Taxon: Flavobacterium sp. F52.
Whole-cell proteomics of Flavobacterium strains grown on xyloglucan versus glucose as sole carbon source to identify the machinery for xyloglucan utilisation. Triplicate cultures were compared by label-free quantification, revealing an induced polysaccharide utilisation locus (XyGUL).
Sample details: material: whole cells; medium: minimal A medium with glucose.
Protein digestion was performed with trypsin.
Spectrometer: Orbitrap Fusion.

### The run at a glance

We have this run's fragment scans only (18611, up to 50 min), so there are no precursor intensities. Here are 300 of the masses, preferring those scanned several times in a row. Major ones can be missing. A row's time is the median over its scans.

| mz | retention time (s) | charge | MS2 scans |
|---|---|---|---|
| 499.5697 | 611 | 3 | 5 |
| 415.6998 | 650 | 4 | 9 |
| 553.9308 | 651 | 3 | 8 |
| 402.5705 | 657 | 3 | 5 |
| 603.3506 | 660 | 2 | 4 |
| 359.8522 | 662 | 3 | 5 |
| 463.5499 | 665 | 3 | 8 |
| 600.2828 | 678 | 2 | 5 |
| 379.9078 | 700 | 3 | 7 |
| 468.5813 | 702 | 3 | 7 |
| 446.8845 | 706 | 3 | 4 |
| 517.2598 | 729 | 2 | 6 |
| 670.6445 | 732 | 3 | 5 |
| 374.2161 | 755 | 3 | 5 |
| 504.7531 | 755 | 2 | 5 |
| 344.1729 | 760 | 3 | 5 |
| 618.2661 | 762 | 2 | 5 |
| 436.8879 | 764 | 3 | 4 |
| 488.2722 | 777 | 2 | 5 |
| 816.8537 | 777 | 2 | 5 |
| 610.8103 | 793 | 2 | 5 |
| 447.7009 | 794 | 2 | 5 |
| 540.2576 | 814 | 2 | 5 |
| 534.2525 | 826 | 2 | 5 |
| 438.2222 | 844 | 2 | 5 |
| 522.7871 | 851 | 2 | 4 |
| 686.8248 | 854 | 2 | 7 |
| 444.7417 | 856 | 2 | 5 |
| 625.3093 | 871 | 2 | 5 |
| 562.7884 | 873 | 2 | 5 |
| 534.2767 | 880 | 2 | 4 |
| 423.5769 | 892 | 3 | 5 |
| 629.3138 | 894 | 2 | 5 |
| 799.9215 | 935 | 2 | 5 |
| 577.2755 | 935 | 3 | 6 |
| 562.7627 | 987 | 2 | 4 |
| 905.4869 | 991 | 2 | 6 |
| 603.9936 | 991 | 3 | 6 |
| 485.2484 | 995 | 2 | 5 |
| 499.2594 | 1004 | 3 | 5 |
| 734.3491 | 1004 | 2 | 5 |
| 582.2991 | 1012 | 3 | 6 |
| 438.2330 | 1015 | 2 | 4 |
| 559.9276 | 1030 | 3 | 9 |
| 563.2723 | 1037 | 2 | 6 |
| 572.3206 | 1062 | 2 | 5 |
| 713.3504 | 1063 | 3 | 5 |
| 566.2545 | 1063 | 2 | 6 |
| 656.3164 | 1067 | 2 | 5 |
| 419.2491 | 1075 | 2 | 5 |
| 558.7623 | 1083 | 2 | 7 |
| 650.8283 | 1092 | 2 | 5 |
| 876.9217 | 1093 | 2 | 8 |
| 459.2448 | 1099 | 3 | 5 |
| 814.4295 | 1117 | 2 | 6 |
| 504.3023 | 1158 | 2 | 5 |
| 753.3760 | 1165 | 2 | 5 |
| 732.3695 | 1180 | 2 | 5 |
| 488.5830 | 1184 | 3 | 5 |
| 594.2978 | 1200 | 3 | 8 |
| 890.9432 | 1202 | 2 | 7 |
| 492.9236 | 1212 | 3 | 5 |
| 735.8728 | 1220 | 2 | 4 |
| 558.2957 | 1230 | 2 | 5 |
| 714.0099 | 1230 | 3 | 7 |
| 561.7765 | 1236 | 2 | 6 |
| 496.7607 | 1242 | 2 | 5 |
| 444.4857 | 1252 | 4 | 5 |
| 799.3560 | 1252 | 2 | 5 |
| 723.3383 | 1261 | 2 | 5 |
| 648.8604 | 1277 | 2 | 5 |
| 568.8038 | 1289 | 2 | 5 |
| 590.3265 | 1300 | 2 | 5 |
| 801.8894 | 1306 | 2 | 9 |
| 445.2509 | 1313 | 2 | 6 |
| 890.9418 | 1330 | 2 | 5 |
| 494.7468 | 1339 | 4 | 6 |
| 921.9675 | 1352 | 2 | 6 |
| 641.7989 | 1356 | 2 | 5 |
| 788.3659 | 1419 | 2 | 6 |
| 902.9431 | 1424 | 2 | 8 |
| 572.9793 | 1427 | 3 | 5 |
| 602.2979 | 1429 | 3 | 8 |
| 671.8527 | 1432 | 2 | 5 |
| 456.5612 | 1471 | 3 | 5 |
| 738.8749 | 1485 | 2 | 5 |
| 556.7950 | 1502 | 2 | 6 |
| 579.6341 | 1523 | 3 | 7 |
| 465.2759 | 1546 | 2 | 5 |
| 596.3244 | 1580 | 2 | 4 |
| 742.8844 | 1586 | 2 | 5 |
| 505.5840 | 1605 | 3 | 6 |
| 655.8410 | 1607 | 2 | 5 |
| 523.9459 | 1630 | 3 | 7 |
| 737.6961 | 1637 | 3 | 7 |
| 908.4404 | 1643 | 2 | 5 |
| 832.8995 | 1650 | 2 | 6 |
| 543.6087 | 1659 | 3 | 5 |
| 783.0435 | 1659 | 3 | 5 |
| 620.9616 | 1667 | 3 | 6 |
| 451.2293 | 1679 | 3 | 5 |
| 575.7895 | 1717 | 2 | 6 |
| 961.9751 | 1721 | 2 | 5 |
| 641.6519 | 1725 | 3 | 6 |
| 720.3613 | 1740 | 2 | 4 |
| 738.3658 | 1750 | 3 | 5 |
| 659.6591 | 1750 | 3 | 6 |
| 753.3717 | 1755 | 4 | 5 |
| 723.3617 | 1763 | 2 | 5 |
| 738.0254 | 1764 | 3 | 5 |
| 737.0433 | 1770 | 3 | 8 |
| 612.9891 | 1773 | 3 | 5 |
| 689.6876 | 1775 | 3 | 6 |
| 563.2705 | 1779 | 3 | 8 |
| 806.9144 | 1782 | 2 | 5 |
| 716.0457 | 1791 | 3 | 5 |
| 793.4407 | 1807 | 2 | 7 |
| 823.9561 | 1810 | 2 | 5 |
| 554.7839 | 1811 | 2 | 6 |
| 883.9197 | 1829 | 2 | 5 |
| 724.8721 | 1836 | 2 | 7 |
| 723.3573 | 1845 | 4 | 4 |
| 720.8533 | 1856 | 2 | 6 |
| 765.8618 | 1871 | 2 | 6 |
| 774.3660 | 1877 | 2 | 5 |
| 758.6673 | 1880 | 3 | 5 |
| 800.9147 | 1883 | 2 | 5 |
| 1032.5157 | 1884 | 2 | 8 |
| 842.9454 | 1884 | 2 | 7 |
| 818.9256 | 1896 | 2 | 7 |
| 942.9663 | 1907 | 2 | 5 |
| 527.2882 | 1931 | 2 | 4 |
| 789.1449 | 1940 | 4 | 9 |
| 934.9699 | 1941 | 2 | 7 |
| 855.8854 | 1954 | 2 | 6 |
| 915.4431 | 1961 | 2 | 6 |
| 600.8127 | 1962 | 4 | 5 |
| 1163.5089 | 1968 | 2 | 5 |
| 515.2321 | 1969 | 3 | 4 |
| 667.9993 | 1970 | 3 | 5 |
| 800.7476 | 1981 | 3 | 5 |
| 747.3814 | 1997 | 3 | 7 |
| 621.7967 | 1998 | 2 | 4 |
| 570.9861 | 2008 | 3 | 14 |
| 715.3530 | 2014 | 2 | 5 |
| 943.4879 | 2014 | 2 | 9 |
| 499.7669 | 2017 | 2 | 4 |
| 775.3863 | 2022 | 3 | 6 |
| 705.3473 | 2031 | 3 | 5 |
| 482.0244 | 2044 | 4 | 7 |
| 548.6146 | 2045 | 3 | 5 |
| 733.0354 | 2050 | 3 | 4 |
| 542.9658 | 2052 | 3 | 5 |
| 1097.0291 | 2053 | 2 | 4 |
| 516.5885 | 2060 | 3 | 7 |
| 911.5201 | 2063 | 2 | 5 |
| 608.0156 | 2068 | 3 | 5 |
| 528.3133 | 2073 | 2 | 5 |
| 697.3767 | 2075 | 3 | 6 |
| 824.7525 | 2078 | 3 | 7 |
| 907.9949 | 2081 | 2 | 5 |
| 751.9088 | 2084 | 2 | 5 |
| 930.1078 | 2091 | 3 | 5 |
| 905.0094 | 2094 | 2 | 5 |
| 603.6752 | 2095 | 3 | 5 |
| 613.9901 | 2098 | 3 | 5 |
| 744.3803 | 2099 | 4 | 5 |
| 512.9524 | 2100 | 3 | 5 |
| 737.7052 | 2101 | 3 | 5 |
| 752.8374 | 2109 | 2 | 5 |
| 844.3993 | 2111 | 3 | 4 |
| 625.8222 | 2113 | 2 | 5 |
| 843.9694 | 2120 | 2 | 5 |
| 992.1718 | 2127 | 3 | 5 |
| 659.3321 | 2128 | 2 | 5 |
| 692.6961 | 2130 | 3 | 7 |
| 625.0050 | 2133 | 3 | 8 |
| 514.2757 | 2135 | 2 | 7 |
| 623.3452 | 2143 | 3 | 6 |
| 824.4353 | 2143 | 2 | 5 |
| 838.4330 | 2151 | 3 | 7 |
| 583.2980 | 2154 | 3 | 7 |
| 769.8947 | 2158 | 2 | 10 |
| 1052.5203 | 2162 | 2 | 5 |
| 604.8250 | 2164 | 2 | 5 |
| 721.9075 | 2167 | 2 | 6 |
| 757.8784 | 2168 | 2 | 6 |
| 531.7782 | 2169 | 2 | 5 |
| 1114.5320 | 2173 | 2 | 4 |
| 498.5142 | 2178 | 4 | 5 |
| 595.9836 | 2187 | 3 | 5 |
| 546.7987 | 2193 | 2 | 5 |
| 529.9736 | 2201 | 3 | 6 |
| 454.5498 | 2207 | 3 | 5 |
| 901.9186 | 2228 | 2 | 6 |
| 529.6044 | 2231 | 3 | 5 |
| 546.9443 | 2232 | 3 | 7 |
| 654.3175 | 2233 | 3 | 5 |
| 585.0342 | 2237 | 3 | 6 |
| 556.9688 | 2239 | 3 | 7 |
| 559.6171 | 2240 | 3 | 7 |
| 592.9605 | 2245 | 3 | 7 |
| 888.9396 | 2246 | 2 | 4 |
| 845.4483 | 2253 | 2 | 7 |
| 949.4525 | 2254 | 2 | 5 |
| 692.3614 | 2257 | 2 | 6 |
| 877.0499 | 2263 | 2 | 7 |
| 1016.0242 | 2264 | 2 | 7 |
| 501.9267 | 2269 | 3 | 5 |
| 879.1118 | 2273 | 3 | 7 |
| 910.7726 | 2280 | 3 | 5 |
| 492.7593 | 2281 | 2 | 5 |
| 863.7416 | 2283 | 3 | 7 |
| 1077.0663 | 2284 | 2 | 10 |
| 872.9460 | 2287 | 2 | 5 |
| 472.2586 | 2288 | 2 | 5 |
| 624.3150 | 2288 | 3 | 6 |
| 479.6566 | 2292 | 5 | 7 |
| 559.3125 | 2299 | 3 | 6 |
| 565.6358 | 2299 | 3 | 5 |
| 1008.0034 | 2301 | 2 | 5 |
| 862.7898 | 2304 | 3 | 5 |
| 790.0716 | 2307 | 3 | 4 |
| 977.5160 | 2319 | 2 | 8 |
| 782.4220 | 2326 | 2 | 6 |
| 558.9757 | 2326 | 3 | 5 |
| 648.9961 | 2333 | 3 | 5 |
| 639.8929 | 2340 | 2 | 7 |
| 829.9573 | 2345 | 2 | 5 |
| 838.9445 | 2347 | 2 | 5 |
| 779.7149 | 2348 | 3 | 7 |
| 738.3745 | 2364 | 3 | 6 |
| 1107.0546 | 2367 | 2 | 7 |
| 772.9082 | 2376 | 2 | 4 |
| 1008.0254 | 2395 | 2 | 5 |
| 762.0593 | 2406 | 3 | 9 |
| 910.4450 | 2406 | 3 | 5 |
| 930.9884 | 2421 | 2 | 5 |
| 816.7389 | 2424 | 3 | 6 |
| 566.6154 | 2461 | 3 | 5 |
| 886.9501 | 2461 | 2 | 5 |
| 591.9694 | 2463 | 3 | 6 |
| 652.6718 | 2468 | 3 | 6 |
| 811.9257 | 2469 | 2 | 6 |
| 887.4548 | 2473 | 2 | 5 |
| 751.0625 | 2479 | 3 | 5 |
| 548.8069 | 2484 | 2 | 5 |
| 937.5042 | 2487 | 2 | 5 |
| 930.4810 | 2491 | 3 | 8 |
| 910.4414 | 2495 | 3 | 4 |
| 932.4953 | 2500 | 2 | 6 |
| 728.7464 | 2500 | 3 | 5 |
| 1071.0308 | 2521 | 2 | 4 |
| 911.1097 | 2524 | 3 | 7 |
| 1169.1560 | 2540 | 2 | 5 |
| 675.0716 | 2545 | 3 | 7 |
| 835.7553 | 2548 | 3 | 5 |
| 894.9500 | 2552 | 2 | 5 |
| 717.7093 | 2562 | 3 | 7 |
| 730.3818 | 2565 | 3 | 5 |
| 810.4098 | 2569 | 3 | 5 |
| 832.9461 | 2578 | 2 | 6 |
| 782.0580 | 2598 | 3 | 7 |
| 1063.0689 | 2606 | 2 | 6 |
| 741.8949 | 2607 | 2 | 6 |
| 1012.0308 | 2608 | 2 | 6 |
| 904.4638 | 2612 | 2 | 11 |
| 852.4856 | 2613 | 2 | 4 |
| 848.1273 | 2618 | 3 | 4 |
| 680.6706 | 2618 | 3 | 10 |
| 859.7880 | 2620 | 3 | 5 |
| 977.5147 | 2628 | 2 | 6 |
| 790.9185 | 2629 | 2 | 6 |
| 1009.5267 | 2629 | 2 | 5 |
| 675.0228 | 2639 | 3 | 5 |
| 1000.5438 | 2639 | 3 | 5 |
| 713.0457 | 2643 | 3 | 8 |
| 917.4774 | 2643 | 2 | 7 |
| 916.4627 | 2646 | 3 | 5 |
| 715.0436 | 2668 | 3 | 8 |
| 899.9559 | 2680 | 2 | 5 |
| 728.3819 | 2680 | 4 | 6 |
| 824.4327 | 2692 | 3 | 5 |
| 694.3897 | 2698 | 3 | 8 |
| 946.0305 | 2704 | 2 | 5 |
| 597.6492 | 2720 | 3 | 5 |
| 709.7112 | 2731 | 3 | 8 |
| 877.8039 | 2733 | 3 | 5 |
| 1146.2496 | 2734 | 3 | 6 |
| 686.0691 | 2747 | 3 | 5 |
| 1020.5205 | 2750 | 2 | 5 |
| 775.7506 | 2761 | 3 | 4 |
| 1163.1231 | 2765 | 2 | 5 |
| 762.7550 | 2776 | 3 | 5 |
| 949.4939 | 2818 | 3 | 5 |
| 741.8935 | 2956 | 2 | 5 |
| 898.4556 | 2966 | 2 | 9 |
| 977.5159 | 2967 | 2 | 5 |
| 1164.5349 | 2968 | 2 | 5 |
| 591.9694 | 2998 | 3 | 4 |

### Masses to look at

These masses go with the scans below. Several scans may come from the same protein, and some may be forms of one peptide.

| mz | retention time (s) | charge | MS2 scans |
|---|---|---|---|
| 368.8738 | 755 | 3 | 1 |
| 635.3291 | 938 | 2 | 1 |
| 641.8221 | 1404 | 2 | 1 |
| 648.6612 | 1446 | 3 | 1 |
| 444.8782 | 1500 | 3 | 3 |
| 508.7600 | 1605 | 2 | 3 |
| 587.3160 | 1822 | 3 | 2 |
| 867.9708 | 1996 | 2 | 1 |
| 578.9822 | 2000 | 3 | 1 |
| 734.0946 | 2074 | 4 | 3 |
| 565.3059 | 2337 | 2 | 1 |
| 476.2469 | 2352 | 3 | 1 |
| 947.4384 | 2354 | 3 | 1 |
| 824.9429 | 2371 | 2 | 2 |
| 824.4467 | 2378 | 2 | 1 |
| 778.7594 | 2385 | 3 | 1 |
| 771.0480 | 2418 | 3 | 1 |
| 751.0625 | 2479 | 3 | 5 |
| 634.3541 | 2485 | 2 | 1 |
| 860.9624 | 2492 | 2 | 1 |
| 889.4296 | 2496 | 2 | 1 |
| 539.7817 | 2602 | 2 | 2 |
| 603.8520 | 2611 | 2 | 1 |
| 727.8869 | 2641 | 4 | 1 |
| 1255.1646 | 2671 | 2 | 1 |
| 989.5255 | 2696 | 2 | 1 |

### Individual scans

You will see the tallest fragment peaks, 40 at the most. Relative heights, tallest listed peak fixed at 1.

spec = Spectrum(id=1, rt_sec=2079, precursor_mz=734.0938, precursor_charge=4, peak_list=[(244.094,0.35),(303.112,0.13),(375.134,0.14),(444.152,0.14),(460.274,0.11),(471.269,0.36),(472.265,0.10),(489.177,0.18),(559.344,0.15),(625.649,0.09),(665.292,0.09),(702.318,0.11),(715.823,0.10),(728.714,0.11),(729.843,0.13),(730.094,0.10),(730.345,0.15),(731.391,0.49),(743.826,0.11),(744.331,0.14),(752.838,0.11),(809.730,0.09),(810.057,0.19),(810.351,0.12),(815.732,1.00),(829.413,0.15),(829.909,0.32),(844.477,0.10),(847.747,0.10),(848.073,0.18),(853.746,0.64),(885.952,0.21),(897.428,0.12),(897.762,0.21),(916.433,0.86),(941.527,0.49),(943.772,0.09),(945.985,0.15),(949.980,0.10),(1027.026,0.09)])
Ranking:
1. DAGMNPEDVDHINTHGTSTPLGDVAELK | fairly confident
Annotation:
244.094,b3
303.112,internal-GMN
375.134,b4
460.274,y4
471.269,y9²⁺
489.177,b5
559.344,y5
729.843,parent-NH3⁴⁺
730.094,parent-NH3⁴⁺ 13C
730.345,parent-NH3⁴⁺ 13C2
731.391,y7
815.732,y23³⁺
844.477,y8
853.746,y24³⁺
897.428,y25³⁺
897.762,y25³⁺ 13C
916.433,y26³⁺
941.527,y9

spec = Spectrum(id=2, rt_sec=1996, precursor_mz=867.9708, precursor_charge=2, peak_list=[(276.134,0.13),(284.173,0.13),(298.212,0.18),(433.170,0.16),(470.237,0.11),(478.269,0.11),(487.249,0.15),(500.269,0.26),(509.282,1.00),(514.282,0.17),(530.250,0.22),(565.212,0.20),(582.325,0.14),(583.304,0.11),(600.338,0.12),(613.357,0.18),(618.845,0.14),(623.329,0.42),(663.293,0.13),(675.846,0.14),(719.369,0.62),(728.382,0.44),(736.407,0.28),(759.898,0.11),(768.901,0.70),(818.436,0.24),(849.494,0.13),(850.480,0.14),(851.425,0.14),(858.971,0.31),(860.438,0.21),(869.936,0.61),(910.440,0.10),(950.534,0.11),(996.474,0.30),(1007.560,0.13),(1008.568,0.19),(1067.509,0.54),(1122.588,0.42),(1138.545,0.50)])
Ranking:
1. VVVSDLDGTLLNPQHK | confident
Annotation:
284.173,y2
298.212,b3
500.269,b5
509.282,y4
613.357,b6
623.329,y5
675.846,y12²⁺
719.369,y13²⁺
728.382,b7
736.407,y6
759.898,y14-H2O²⁺
768.901,y14²⁺
818.436,y15²⁺
849.494,y7
858.971,parent-H2O²⁺
950.534,y8
1007.560,y9
1122.588,y10

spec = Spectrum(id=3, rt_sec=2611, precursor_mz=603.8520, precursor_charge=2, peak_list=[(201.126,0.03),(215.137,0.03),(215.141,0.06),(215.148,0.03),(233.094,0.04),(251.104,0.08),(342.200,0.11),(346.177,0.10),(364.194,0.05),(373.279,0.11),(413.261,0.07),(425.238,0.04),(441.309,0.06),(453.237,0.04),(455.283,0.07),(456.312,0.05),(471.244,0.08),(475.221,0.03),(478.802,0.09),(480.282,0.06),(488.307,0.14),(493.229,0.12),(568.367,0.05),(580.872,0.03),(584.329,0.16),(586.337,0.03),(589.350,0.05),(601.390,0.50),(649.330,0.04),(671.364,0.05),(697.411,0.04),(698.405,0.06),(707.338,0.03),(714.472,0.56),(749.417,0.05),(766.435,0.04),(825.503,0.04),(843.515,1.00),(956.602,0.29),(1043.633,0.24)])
Ranking:
1. YSIEIIDLLK | confident
Annotation:
233.094,b2-H2O
251.104,b2
342.200,internal-IID
346.177,b3-H2O
373.279,y3
413.261,y7-H2O²⁺
455.283,internal-IIDL
471.244,internal-EIID
475.221,b4-H2O
478.802,y8²⁺
488.307,y4
493.229,b4
601.390,y5
714.472,y6
825.503,y7-H2O
843.515,y7
956.602,y8
1043.633,y9

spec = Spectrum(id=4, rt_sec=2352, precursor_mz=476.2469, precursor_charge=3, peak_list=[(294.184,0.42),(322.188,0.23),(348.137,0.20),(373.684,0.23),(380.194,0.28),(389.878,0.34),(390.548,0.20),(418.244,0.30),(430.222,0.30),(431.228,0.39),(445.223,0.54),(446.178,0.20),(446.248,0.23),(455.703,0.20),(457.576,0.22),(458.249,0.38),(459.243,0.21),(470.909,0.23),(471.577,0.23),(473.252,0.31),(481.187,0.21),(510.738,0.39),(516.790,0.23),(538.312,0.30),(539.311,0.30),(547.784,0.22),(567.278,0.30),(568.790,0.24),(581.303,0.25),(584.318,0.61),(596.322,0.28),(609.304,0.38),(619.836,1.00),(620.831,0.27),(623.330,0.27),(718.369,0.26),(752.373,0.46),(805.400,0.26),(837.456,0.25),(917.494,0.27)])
Ranking:
1. GMAHLLEHMLFK | confident
Annotation:
294.184,y2
322.188,internal-AHL
380.194,internal-LEH
389.878,y9³⁺
445.223,b8²⁺
459.243,y7²⁺
510.738,b9²⁺
538.312,y4
567.278,b10²⁺
584.318,y9²⁺
619.836,y10²⁺
623.330,b6
752.373,b7
917.494,y7

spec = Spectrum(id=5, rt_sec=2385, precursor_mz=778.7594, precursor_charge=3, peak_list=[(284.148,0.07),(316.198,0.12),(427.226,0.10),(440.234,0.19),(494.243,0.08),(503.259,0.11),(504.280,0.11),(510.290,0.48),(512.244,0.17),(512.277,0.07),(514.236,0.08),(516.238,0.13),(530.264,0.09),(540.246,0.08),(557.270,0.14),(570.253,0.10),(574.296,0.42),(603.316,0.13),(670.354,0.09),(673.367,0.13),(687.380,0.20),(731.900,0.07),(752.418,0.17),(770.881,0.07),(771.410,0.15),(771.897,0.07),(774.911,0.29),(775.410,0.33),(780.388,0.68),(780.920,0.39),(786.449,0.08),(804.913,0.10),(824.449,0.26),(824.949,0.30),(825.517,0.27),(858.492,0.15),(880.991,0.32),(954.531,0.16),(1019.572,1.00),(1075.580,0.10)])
Ranking:
1. QINAFIVSQNSIPGIQLAHAGR | fairly confident
Protein: NADPH dehydrogenase (namA, A0AAC9GIT8, Flavobacterium anhuiense)
Annotation:
427.226,b4
440.234,y4
494.243,y5-NH3
510.290,y10²⁺
557.270,b5-NH3
574.296,b5
670.354,b6-NH3
687.380,b6
752.418,y7
774.911,y15²⁺
775.410,y15²⁺ 13C
786.449,b7
824.449,y16²⁺
824.949,y16²⁺ 13C
880.991,y17²⁺
954.531,y18²⁺
1019.572,y10

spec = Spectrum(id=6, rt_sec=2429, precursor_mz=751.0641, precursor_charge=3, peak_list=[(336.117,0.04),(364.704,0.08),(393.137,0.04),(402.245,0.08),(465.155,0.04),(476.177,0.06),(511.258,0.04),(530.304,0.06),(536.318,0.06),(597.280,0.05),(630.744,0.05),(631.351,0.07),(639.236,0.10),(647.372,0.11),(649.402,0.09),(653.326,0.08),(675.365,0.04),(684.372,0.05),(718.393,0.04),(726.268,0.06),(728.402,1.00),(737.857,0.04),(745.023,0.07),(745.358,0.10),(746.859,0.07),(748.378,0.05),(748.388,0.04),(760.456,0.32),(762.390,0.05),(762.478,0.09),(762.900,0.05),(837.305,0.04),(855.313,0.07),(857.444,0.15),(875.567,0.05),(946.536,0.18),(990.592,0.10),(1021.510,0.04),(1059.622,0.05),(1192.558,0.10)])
Ranking:
1. IKLEYIWLDGYEPTQNLR | confident
Protein: Glutamine synthetase (NU08_3716, A0A444VVB2, Flavobacterium anhuiense)
Annotation:
336.117,internal-DGY
364.704,y6²⁺
402.245,y3
530.304,y4
631.351,y5
647.372,b5
653.326,y11²⁺
728.402,y6
737.857,y12-NH3²⁺
760.456,b6
762.390,b12²⁺
857.444,y7
946.536,b7
1059.622,b8
1192.558,y10

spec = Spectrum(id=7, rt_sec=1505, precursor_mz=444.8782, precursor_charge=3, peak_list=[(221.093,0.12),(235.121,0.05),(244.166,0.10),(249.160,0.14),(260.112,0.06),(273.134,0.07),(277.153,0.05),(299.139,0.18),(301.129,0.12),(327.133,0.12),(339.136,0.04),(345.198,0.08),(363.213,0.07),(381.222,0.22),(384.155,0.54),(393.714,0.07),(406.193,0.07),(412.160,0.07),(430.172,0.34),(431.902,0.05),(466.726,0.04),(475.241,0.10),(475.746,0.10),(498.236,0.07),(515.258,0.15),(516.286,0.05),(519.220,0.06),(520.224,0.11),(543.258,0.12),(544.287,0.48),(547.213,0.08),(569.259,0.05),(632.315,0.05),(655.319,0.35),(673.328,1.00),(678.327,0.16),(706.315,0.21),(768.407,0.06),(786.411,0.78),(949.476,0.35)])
Ranking:
1. YGYYIEYHPK | confident
Protein: Glutamine synthetase (NU08_3716, A0A444VVB2, Flavobacterium anhuiense)
Annotation:
221.093,b2
244.166,y2
249.160,internal-YI-CO
273.134,internal-YH-CO
277.153,internal-YI
299.139,internal-YY-CO
301.129,internal-YH
327.133,internal-YY
363.213,y3-H2O
381.222,y3
384.155,b3
393.714,y6²⁺
406.193,internal-YIE
412.160,internal-EYH-H2O
430.172,internal-EYH
466.726,y7-NH3²⁺
475.241,y7²⁺
475.746,y7²⁺ 13C
519.220,a4
543.258,internal-IEYH
544.287,y4
547.213,b4
569.259,internal-YYIE
655.319,y5-H2O
673.328,y5
768.407,y6-H2O
786.411,y6
949.476,y7

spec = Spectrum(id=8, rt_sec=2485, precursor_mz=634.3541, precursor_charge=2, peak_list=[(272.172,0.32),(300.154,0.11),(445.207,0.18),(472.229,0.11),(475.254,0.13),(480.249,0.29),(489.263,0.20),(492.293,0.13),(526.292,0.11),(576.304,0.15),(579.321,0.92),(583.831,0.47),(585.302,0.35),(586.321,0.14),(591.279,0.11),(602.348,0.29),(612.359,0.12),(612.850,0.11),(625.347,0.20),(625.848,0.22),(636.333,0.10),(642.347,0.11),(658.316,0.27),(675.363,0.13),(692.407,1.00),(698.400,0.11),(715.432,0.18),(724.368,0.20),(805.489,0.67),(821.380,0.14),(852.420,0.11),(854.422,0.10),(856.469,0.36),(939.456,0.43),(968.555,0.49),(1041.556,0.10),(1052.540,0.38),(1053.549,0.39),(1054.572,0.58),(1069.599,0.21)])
Ranking:
1. TPTYLISGIFR | confident
Protein: 3-deoxy-D-manno-octulosonic acid transferase (NU08_1485, A0A444W286, Flavobacterium anhuiense)
Annotation:
300.154,b3
445.207,b4-H2O
475.254,internal-PTYL
492.293,y4
526.292,y9-H2O²⁺
576.304,b5
579.321,y5
583.831,y10²⁺
625.347,parent-H2O²⁺
625.848,parent-NH3²⁺
692.407,y6
805.489,y7
968.555,y8
1069.599,y9

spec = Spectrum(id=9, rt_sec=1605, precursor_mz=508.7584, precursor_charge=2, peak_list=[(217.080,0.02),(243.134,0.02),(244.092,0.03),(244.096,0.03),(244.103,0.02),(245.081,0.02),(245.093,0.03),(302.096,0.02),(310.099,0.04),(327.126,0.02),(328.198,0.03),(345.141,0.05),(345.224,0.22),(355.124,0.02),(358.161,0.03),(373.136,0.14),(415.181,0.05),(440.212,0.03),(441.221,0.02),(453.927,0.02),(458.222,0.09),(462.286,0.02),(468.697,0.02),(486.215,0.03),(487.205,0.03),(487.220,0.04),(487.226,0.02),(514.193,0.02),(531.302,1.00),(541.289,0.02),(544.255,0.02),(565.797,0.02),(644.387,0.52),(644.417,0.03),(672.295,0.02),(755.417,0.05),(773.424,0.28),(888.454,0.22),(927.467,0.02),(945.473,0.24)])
Ranking:
1. AGDEIWVAR | confident
Protein: Glutamine synthetase (NU08_3716, A0A444VVB2, Flavobacterium anhuiense)
Annotation:
243.134,internal-EI
244.092,b3
302.096,internal-GDE
328.198,y3-NH3
345.141,a4
345.224,y3
355.124,b4-H2O
358.161,internal-DEI
373.136,b4
415.181,internal-GDEI
458.222,a5
486.215,b5
531.302,y4
644.387,y5
672.295,b6
755.417,y6-H2O
773.424,y6
888.454,y7
927.467,y8-H2O
945.473,y8

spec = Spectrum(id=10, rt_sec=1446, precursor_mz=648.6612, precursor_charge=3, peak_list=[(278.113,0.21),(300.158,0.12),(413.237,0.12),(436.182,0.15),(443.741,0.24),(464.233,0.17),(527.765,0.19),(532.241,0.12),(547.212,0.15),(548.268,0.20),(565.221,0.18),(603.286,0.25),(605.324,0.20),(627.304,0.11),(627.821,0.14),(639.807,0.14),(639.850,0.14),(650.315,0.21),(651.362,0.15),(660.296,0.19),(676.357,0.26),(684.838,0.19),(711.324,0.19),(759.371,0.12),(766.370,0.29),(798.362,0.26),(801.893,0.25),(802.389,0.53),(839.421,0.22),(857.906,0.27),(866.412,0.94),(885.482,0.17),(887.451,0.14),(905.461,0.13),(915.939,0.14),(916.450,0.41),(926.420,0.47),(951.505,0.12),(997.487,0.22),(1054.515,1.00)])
Ranking: none found

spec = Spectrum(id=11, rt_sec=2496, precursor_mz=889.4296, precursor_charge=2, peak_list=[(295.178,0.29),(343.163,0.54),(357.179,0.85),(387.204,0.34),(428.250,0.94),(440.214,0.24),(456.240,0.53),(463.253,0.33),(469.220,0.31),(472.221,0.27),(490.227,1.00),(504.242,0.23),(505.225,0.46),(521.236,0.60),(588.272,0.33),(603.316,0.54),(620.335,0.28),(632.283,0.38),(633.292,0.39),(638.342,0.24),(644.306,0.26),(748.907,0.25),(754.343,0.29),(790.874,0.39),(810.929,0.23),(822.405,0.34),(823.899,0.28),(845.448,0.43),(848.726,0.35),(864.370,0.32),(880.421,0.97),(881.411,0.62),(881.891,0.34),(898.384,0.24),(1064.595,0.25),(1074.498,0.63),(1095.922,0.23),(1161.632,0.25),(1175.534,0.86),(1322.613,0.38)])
Ranking:
1. IAGDVFTN[+0.9840]DIVYYMR | leaning
Protein: Cell shape-determining protein MreB (mreB, A0A1G5AZ94, Flavobacterium anhuiense), if the peptide is right
Annotation:
343.163,internal-AGDV
357.179,b4
428.250,a5
456.240,b5
469.220,y3
588.272,y9²⁺
603.316,b6
632.283,y4
880.421,parent-H2O²⁺
1074.498,y8
1175.534,y9
1322.613,y10

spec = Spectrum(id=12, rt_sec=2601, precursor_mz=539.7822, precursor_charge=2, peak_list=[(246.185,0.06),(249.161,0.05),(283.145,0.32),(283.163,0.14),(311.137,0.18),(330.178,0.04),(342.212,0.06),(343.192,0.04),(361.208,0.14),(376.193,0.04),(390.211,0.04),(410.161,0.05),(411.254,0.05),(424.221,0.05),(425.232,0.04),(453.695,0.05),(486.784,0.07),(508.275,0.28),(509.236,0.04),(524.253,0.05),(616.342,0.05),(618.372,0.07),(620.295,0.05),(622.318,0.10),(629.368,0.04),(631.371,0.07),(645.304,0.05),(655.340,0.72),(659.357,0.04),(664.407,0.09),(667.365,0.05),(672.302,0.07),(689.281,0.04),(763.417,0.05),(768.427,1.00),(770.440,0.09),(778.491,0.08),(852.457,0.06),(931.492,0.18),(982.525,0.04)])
Ranking:
1. FYLFFDVK | confident
Protein: Zinc metalloprotease (BB050_01441, A0AAC9D0R3, Flavobacterium anhuiense)
Annotation:
246.185,y2
283.145,a2
311.137,b2
343.192,y3-H2O
361.208,y3
424.221,b3
508.275,y4
509.236,internal-FFDV
655.340,y5
768.427,y6
931.492,y7

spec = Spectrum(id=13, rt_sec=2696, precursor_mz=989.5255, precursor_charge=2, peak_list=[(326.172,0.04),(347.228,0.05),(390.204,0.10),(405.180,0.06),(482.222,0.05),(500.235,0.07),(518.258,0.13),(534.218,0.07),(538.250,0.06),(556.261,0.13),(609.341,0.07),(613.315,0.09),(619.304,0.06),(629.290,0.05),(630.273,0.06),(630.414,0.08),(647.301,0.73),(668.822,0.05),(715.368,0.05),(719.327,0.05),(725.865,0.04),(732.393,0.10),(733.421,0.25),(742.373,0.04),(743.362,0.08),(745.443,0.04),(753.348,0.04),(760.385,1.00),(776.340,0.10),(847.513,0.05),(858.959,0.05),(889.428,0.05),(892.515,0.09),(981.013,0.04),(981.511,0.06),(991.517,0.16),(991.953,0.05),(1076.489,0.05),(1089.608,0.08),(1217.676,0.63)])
Ranking:
1. [+26.0157]-IGETEYGIGWLPLGGYVK | tentative
2. LFEQEIPEVFDGLITVK with an M+1 precursor | doubtful
3. LFEQEIPEVFDGLISIK with an M+1 precursor | doubtful
Protein: Zinc metalloprotease (BB050_01441, A0AAC9D0R3, Flavobacterium anhuiense), if the peptide is right
Annotation (top candidate):
326.172,b3
538.250,b5-H2O
556.261,b5
719.327,b6
733.421,y7
776.340,b7
889.428,b8
981.013,parent-NH3²⁺
981.511,parent-NH3²⁺ 13C
1089.608,y10

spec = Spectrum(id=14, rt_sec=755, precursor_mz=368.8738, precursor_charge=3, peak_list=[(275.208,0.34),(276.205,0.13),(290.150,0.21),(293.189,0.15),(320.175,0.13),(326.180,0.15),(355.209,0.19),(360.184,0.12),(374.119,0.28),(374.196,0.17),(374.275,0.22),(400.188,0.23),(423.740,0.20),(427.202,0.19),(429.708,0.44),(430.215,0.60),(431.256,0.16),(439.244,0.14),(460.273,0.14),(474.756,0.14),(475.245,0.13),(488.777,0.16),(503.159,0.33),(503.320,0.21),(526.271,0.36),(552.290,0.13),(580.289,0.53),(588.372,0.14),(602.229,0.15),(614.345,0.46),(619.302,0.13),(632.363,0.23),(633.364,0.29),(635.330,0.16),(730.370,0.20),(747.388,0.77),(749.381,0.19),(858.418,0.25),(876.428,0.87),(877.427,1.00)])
Ranking: unidentified
Seems to contain ions of: IIEDEEVKK, 3+, precursor 368.20. Ions: y2 275.208, y3 374.275, y4 503.320, y5 632.363, y6 747.388, y7 876.428

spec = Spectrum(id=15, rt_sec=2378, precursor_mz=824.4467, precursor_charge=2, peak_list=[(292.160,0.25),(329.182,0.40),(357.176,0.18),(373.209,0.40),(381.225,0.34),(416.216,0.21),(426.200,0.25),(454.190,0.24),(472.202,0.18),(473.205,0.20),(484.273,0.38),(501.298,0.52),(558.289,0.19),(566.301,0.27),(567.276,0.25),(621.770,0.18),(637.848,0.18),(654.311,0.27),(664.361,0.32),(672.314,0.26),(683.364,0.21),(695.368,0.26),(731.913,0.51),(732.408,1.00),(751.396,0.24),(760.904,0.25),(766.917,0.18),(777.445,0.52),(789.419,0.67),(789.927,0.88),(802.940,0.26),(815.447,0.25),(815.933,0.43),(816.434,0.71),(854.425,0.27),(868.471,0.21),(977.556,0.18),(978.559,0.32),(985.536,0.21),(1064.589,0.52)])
Ranking:
1. ANGLDLSSILYKPEK | confident
Annotation:
373.209,y3
454.190,b5-NH3
484.273,y4-NH3
501.298,y4
566.301,b6-H2O
567.276,b6-NH3
637.848,y11-H2O²⁺
654.311,b7-NH3
664.361,y5
731.913,y13²⁺
751.396,b14²⁺
777.445,y6
815.447,parent-H2O²⁺
815.933,parent-NH3²⁺
816.434,parent-NH3²⁺ 13C
854.425,b9-NH3
977.556,y8
1064.589,y9

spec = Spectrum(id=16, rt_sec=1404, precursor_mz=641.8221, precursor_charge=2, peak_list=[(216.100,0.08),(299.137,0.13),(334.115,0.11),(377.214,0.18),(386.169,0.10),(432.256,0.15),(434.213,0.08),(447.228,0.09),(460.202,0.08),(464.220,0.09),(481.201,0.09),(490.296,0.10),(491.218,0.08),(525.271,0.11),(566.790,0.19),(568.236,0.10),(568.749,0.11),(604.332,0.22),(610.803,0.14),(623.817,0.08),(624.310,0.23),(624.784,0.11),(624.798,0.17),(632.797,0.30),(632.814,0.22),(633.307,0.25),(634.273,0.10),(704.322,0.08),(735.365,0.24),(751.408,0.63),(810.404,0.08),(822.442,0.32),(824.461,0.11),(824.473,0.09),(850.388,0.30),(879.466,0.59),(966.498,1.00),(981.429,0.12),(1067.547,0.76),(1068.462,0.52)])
Ranking:
1. NTTSGAFNITTR | confident
Annotation:
216.100,b2
299.137,b3-H2O
377.214,y3
386.169,b4-H2O
490.296,y4
525.271,y10-H2O²⁺
632.814,parent-H2O²⁺
633.307,parent-NH3²⁺
751.408,y6
822.442,y7
879.466,y8
966.498,y9
1067.547,y10
Likely interfering peptide: TISMDSTDGLSR, 2+, precursor 641.80. Ions: y4 432.256, y7 735.365, y8 850.388, y9 981.429, y10 1068.462

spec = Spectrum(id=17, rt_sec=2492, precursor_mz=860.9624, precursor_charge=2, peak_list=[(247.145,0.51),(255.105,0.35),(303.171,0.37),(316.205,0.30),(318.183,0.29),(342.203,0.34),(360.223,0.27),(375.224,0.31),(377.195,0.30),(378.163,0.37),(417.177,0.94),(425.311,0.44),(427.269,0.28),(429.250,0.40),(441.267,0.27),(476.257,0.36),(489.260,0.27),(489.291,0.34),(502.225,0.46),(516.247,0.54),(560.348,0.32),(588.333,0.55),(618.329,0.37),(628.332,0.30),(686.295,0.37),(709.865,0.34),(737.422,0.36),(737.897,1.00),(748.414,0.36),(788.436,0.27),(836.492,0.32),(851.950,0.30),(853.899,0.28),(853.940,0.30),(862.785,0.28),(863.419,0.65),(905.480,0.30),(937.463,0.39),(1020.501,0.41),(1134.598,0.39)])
Ranking:
1. FVLEVIDMDGVKIDK | fairly confident
Protein: CBS domain-containing protein (NU08_3142, A0A444VWK3, Flavobacterium anhuiense)
Annotation:
247.145,b2
342.203,internal-VLE
360.223,b3
375.224,y3
560.348,a5
588.333,b5
737.897,y13²⁺
851.950,parent-H2O²⁺
905.480,y8
1020.501,y9

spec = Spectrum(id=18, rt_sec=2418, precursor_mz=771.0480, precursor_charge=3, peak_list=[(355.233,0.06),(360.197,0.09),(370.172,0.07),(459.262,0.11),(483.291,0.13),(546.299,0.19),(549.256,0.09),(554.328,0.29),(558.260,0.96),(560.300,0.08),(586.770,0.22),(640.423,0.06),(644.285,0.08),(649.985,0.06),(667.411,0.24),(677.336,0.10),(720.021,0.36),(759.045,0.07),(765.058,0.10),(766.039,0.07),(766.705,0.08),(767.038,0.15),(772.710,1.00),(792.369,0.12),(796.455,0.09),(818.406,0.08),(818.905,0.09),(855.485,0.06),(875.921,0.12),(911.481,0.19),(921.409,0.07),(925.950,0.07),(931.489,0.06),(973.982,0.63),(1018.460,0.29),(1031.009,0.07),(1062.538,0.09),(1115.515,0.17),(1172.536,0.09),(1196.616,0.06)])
Ranking:
1. IQIGAAIEDLDGPPEDMSVQGR | confident
Protein: Cell shape-determining protein MreB (mreB, A0A1G5AZ94, Flavobacterium anhuiense)
Annotation:
355.233,b3
360.197,y3
459.262,y4
483.291,b5
546.299,y5
549.256,y10-H2O²⁺
554.328,b6
558.260,y10²⁺
586.770,y11²⁺
644.285,y12²⁺
667.411,b7
677.336,y6
792.369,y7
796.455,b8
911.481,b9
921.409,y8
1018.460,y9
1115.515,y10
1172.536,y11
1196.616,b12

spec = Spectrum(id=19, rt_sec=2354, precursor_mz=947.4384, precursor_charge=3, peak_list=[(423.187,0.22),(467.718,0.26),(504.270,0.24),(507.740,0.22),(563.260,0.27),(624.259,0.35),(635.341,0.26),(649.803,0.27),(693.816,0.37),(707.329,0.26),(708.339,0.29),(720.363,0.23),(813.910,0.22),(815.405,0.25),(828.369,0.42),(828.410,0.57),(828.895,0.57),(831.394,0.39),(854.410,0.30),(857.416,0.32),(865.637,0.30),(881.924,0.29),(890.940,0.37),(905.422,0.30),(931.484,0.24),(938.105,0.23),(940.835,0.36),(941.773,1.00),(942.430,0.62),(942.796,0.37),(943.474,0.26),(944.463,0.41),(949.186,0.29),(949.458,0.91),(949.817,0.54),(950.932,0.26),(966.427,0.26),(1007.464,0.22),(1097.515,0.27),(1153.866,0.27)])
Ranking:
1. VEEHENFKGTLEELGNWSFDGSSTK | tentative
Protein: Glutamine synthetase (NU08_3716, A0A444VVB2, Flavobacterium anhuiense), if the peptide is right
Annotation:
624.259,b5
649.803,y12²⁺
707.329,b12²⁺
828.369,y8
828.410,b14²⁺
905.422,b16-NH3²⁺
941.773,parent-NH3³⁺

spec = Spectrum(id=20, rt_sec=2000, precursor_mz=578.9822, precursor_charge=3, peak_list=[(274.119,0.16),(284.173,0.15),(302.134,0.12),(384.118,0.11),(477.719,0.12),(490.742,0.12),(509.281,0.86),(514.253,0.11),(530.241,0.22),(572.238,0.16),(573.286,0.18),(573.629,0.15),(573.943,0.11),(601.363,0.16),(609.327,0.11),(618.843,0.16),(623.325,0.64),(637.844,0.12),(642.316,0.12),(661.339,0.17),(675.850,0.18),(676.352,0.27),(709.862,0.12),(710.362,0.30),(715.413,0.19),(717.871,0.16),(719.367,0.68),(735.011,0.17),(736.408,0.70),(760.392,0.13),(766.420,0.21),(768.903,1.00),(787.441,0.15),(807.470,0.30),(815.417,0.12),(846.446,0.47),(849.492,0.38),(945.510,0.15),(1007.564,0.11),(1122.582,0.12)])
The same neutral mass as scan 2, at another charge and at about the same time. The peaks in common include that scan's y5, y6, y7, y9, y10, y12²⁺, y13²⁺ and y14²⁺.
Ranking:
1. VVVSDLDGTLLNPQHK | confident
Annotation:
284.173,y2
302.134,internal-VSD
509.281,y4
609.327,y11-H2O²⁺
623.325,y5
675.850,y12²⁺
676.352,y12²⁺ 13C
710.362,b7-H2O
719.367,y13²⁺
736.408,y6
760.392,y14-NH3²⁺
768.903,y14²⁺
849.492,y7
1007.564,y9
1122.582,y10

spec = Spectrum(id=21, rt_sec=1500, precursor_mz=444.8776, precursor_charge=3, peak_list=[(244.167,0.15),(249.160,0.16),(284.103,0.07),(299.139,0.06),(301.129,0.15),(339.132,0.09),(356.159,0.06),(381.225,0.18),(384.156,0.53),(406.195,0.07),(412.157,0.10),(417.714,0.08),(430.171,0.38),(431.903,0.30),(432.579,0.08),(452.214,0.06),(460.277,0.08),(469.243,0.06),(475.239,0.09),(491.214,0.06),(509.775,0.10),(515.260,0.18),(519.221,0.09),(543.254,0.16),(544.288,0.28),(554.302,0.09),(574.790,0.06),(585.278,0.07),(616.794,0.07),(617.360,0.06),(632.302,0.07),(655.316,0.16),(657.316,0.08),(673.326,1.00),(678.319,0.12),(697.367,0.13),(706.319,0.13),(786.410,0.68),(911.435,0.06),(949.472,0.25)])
Same precursor as scan 7 and at about the same time. The peaks in common include that scan's b3, y2, y3, y4, y5, y6, y7 and y7²⁺.
Ranking:
1. YGYYIEYHPK | confident
Protein: Glutamine synthetase (NU08_3716, A0A444VVB2, Flavobacterium anhuiense)
Annotation:
244.167,y2
301.129,internal-YH
356.159,a3
381.225,y3
384.156,b3
406.195,internal-YIE
412.157,internal-EYH-H2O
430.171,internal-EYH
475.239,y7²⁺
543.254,internal-IEYH
544.288,y4
585.278,y9²⁺
655.316,y5-H2O
673.326,y5
786.410,y6
949.472,y7

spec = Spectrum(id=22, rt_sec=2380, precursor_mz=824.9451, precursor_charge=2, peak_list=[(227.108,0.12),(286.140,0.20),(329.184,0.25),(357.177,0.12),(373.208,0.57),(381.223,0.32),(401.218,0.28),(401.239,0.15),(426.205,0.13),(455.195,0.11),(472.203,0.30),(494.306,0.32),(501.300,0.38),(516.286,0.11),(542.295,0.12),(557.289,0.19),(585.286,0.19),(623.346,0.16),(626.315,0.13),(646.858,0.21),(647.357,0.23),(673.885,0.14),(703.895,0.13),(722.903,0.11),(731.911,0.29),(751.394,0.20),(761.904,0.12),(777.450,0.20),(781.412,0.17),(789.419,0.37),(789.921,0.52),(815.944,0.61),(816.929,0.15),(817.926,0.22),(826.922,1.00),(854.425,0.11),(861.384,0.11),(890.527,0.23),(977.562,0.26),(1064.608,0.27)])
Against scan 15, the neutral mass is about 1.00 Da heavier. Shared peaks include scan 15's y3, y4, y6, y8, y9 and y13²⁺.
Ranking:
1. AN[+0.9840]GLDLSSILYKPEK | confident
Annotation:
286.140,internal-N[+0.9840]GL
329.184,a4
357.177,b4
373.208,y3
401.239,internal-LSSI
472.203,b5
501.300,y4
557.289,a6
585.286,b6
646.858,y11²⁺
647.357,y11²⁺ 13C
722.903,y13-H2O²⁺
731.911,y13²⁺
777.450,y6
789.419,y14²⁺
789.921,y14²⁺ 13C
815.944,parent-H2O²⁺
854.425,b9-H2O
890.527,y7
977.562,y8
1064.608,y9

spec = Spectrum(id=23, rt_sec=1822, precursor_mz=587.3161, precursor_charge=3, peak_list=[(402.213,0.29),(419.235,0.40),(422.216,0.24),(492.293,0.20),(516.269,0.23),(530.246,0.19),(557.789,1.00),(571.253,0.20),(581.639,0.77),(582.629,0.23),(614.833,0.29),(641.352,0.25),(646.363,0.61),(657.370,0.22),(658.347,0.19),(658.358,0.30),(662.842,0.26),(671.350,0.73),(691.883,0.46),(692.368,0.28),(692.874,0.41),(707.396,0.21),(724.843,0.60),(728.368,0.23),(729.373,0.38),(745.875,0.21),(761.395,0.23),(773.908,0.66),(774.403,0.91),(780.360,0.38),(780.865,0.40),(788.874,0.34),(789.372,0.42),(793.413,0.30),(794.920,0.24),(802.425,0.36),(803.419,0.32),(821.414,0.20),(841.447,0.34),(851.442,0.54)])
Ranking:
1. RINRPSQFDLNPFR | fairly confident
Annotation:
402.213,y3-NH3
419.235,y3
557.789,b9²⁺
581.639,parent-NH3³⁺
646.363,y5
662.842,b11-NH3²⁺
671.350,b11²⁺
707.396,b6-NH3
745.875,y12²⁺
761.395,y6
793.413,b13²⁺
802.425,y13²⁺

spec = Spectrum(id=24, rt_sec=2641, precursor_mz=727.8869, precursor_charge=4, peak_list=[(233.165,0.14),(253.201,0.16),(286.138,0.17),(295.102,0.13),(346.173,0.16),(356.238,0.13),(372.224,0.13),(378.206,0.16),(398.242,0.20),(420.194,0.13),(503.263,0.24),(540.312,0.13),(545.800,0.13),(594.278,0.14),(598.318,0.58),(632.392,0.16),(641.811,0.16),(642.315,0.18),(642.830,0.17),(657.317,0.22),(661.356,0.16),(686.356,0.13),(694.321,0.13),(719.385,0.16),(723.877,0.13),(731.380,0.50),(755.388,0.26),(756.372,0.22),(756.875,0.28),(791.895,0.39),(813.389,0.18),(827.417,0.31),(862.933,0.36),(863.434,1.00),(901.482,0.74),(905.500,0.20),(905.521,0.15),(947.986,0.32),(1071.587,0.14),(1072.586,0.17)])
Ranking:
1. VN[+0.9840]GKEVYLIHEPMAAAIGIGIDIMQPK | leaning
2. VN[+0.9840]GKEVYLIHEPMAAAIGIGLDIMQPK | doubtful
Protein: Cell shape-determining protein MreB (mreB, A0A1G5AZ94, Flavobacterium anhuiense)
Annotation (top candidate):
286.138,internal-GID
372.224,y3
503.263,y4
731.380,y6
756.372,b13²⁺
756.875,b13²⁺ 13C
791.895,b14²⁺
827.417,b15²⁺
862.933,b16²⁺
901.482,y8
947.986,b18²⁺
1071.587,y10
1072.586,y10 13C

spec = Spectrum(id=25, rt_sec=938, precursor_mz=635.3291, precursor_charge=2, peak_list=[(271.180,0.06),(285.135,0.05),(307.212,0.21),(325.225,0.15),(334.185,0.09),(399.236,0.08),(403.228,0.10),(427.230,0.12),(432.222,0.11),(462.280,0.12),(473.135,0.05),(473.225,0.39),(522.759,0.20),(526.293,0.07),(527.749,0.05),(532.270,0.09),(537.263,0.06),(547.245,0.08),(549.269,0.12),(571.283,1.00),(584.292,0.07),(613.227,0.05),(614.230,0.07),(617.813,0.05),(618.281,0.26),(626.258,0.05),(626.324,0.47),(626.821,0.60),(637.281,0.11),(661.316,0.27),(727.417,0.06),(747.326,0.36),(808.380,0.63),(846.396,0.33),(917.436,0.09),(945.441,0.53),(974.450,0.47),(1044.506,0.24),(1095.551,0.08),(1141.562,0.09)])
Ranking:
1. KPVHFEEIDR | confident
Annotation:
285.135,internal-HF
307.212,b3-H2O
325.225,b3
334.185,internal-PVH
403.228,y3
462.280,b4
473.225,y7²⁺
522.759,y8²⁺
532.270,y4
571.283,y9²⁺
626.324,parent-H2O²⁺
626.821,parent-NH3²⁺
661.316,y5
808.380,y6
945.441,y7
1044.506,y8
1095.551,b9
1141.562,y9

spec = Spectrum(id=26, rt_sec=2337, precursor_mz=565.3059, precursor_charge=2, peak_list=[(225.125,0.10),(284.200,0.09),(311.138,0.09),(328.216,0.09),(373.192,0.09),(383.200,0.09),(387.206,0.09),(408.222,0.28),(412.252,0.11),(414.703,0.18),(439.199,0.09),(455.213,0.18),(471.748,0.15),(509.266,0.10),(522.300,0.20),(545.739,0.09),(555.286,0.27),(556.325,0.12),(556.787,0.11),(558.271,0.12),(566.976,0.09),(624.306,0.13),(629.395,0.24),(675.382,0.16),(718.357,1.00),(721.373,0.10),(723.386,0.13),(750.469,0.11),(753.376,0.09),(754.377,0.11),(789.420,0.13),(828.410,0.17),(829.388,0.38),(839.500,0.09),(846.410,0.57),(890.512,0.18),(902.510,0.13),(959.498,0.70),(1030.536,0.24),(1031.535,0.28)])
Ranking:
1. VALQYFFNK | confident
Annotation:
284.200,b3
311.138,internal-YF
408.222,y3
412.252,b4
439.199,internal-QYF
471.748,y7-NH3²⁺
555.286,y4
556.787,parent-NH3²⁺
718.357,y5
829.388,y6-NH3
846.410,y6
959.498,y7
1030.536,y8
1031.535,y8 13C

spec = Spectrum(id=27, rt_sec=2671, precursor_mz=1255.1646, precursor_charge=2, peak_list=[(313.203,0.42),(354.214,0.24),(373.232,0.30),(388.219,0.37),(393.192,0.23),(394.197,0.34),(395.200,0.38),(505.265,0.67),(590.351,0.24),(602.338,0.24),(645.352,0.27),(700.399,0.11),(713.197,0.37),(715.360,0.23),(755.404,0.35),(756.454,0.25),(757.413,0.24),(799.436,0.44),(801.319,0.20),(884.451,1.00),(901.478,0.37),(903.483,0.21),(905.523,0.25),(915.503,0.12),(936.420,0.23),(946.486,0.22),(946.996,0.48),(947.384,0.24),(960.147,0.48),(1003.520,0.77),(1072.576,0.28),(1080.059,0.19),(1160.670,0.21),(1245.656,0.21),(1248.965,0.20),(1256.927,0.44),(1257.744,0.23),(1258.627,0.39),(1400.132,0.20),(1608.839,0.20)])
Ranking:
1. EVYLIHEPMAAAIGIGIDIMQPK | tentative
2. EVYLIHEPMAAAIGIGLDIMQPK | doubtful
Protein: Cell shape-determining protein MreB (mreB, A0A1G5AZ94, Flavobacterium anhuiense), if the peptide is right
Annotation (top candidate):
354.214,y3-H2O
505.265,b4
755.404,b6
884.451,b7
901.478,y8
946.486,y18²⁺
946.996,y18²⁺ 13C
1608.839,b15

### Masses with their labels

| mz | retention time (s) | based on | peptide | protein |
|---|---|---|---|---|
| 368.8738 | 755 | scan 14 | unknown | - |
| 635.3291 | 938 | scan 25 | KPVHFEEIDR | - |
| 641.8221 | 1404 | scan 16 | NTTSGAFNITTR | - |
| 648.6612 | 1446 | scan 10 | unknown | - |
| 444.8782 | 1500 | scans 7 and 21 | YGYYIEYHPK | Glutamine synthetase (A0A444VVB2) |
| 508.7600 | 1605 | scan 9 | AGDEIWVAR | Glutamine synthetase (A0A444VVB2) |
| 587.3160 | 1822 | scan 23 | RINRPSQFDLNPFR | - |
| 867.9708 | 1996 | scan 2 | VVVSDLDGTLLNPQHK | - |
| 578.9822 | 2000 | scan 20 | VVVSDLDGTLLNPQHK | - |
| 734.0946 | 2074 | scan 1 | DAGMNPEDVDHINTHGTSTPLGDVAELK | - |
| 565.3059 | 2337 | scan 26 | VALQYFFNK | - |
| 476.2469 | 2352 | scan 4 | GMAHLLEHMLFK | - |
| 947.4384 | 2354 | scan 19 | VEEHENFKGTLEELGNWSFDGSSTK (uncertain) | Glutamine synthetase (A0A444VVB2), if the peptide is right |
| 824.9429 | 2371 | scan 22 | AN[+0.9840]GLDLSSILYKPEK | - |
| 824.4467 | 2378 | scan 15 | ANGLDLSSILYKPEK | - |
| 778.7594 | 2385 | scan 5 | QINAFIVSQNSIPGIQLAHAGR | namA |
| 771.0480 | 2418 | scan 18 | IQIGAAIEDLDGPPEDMSVQGR | mreB |
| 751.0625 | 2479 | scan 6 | IKLEYIWLDGYEPTQNLR | Glutamine synthetase (A0A444VVB2) |
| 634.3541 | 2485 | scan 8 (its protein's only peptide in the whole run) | TPTYLISGIFR | 3-deoxy-D-manno-octulosonic acid transferase (A0A444W286) (rests on one peptide) |
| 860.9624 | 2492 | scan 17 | FVLEVIDMDGVKIDK | CBS domain-containing protein (A0A444VWK3) |
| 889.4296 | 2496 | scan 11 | IAGDVFTN[+0.9840]DIVYYMR (uncertain) | mreB, if the peptide is right |
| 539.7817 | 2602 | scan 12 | FYLFFDVK | Zinc metalloprotease (A0AAC9D0R3) |
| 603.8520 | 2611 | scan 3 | YSIEIIDLLK | - |
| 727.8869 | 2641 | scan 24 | VN[+0.9840]GKEVYLIHEPMAAAIGIGIDIMQPK (I or L uncertain) | mreB |
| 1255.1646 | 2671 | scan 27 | EVYLIHEPMAAAIGIGIDIMQPK (only a guess) | mreB, if the peptide is right |
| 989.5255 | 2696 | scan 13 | [+26.0157]-IGETEYGIGWLPLGGYVK (only a guess) | Zinc metalloprotease (A0AAC9D0R3), if the peptide is right |

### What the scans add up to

- Scans 6, 7, 9 and 21: 3 peptides of Glutamine synthetase (NU08_3716, A0A444VVB2, Flavobacterium anhuiense). These scans cover residues 4-21, 191-199 and 209-218 of its 338 residues. Scan 19 may belong here too.
- Scans 18 and 24: 2 peptides of Cell shape-determining protein MreB (mreB, A0A1G5AZ94, Flavobacterium anhuiense). These scans cover residues 128-154 and 215-236 of its 342 residues. Scans 11 and 27 may belong here too.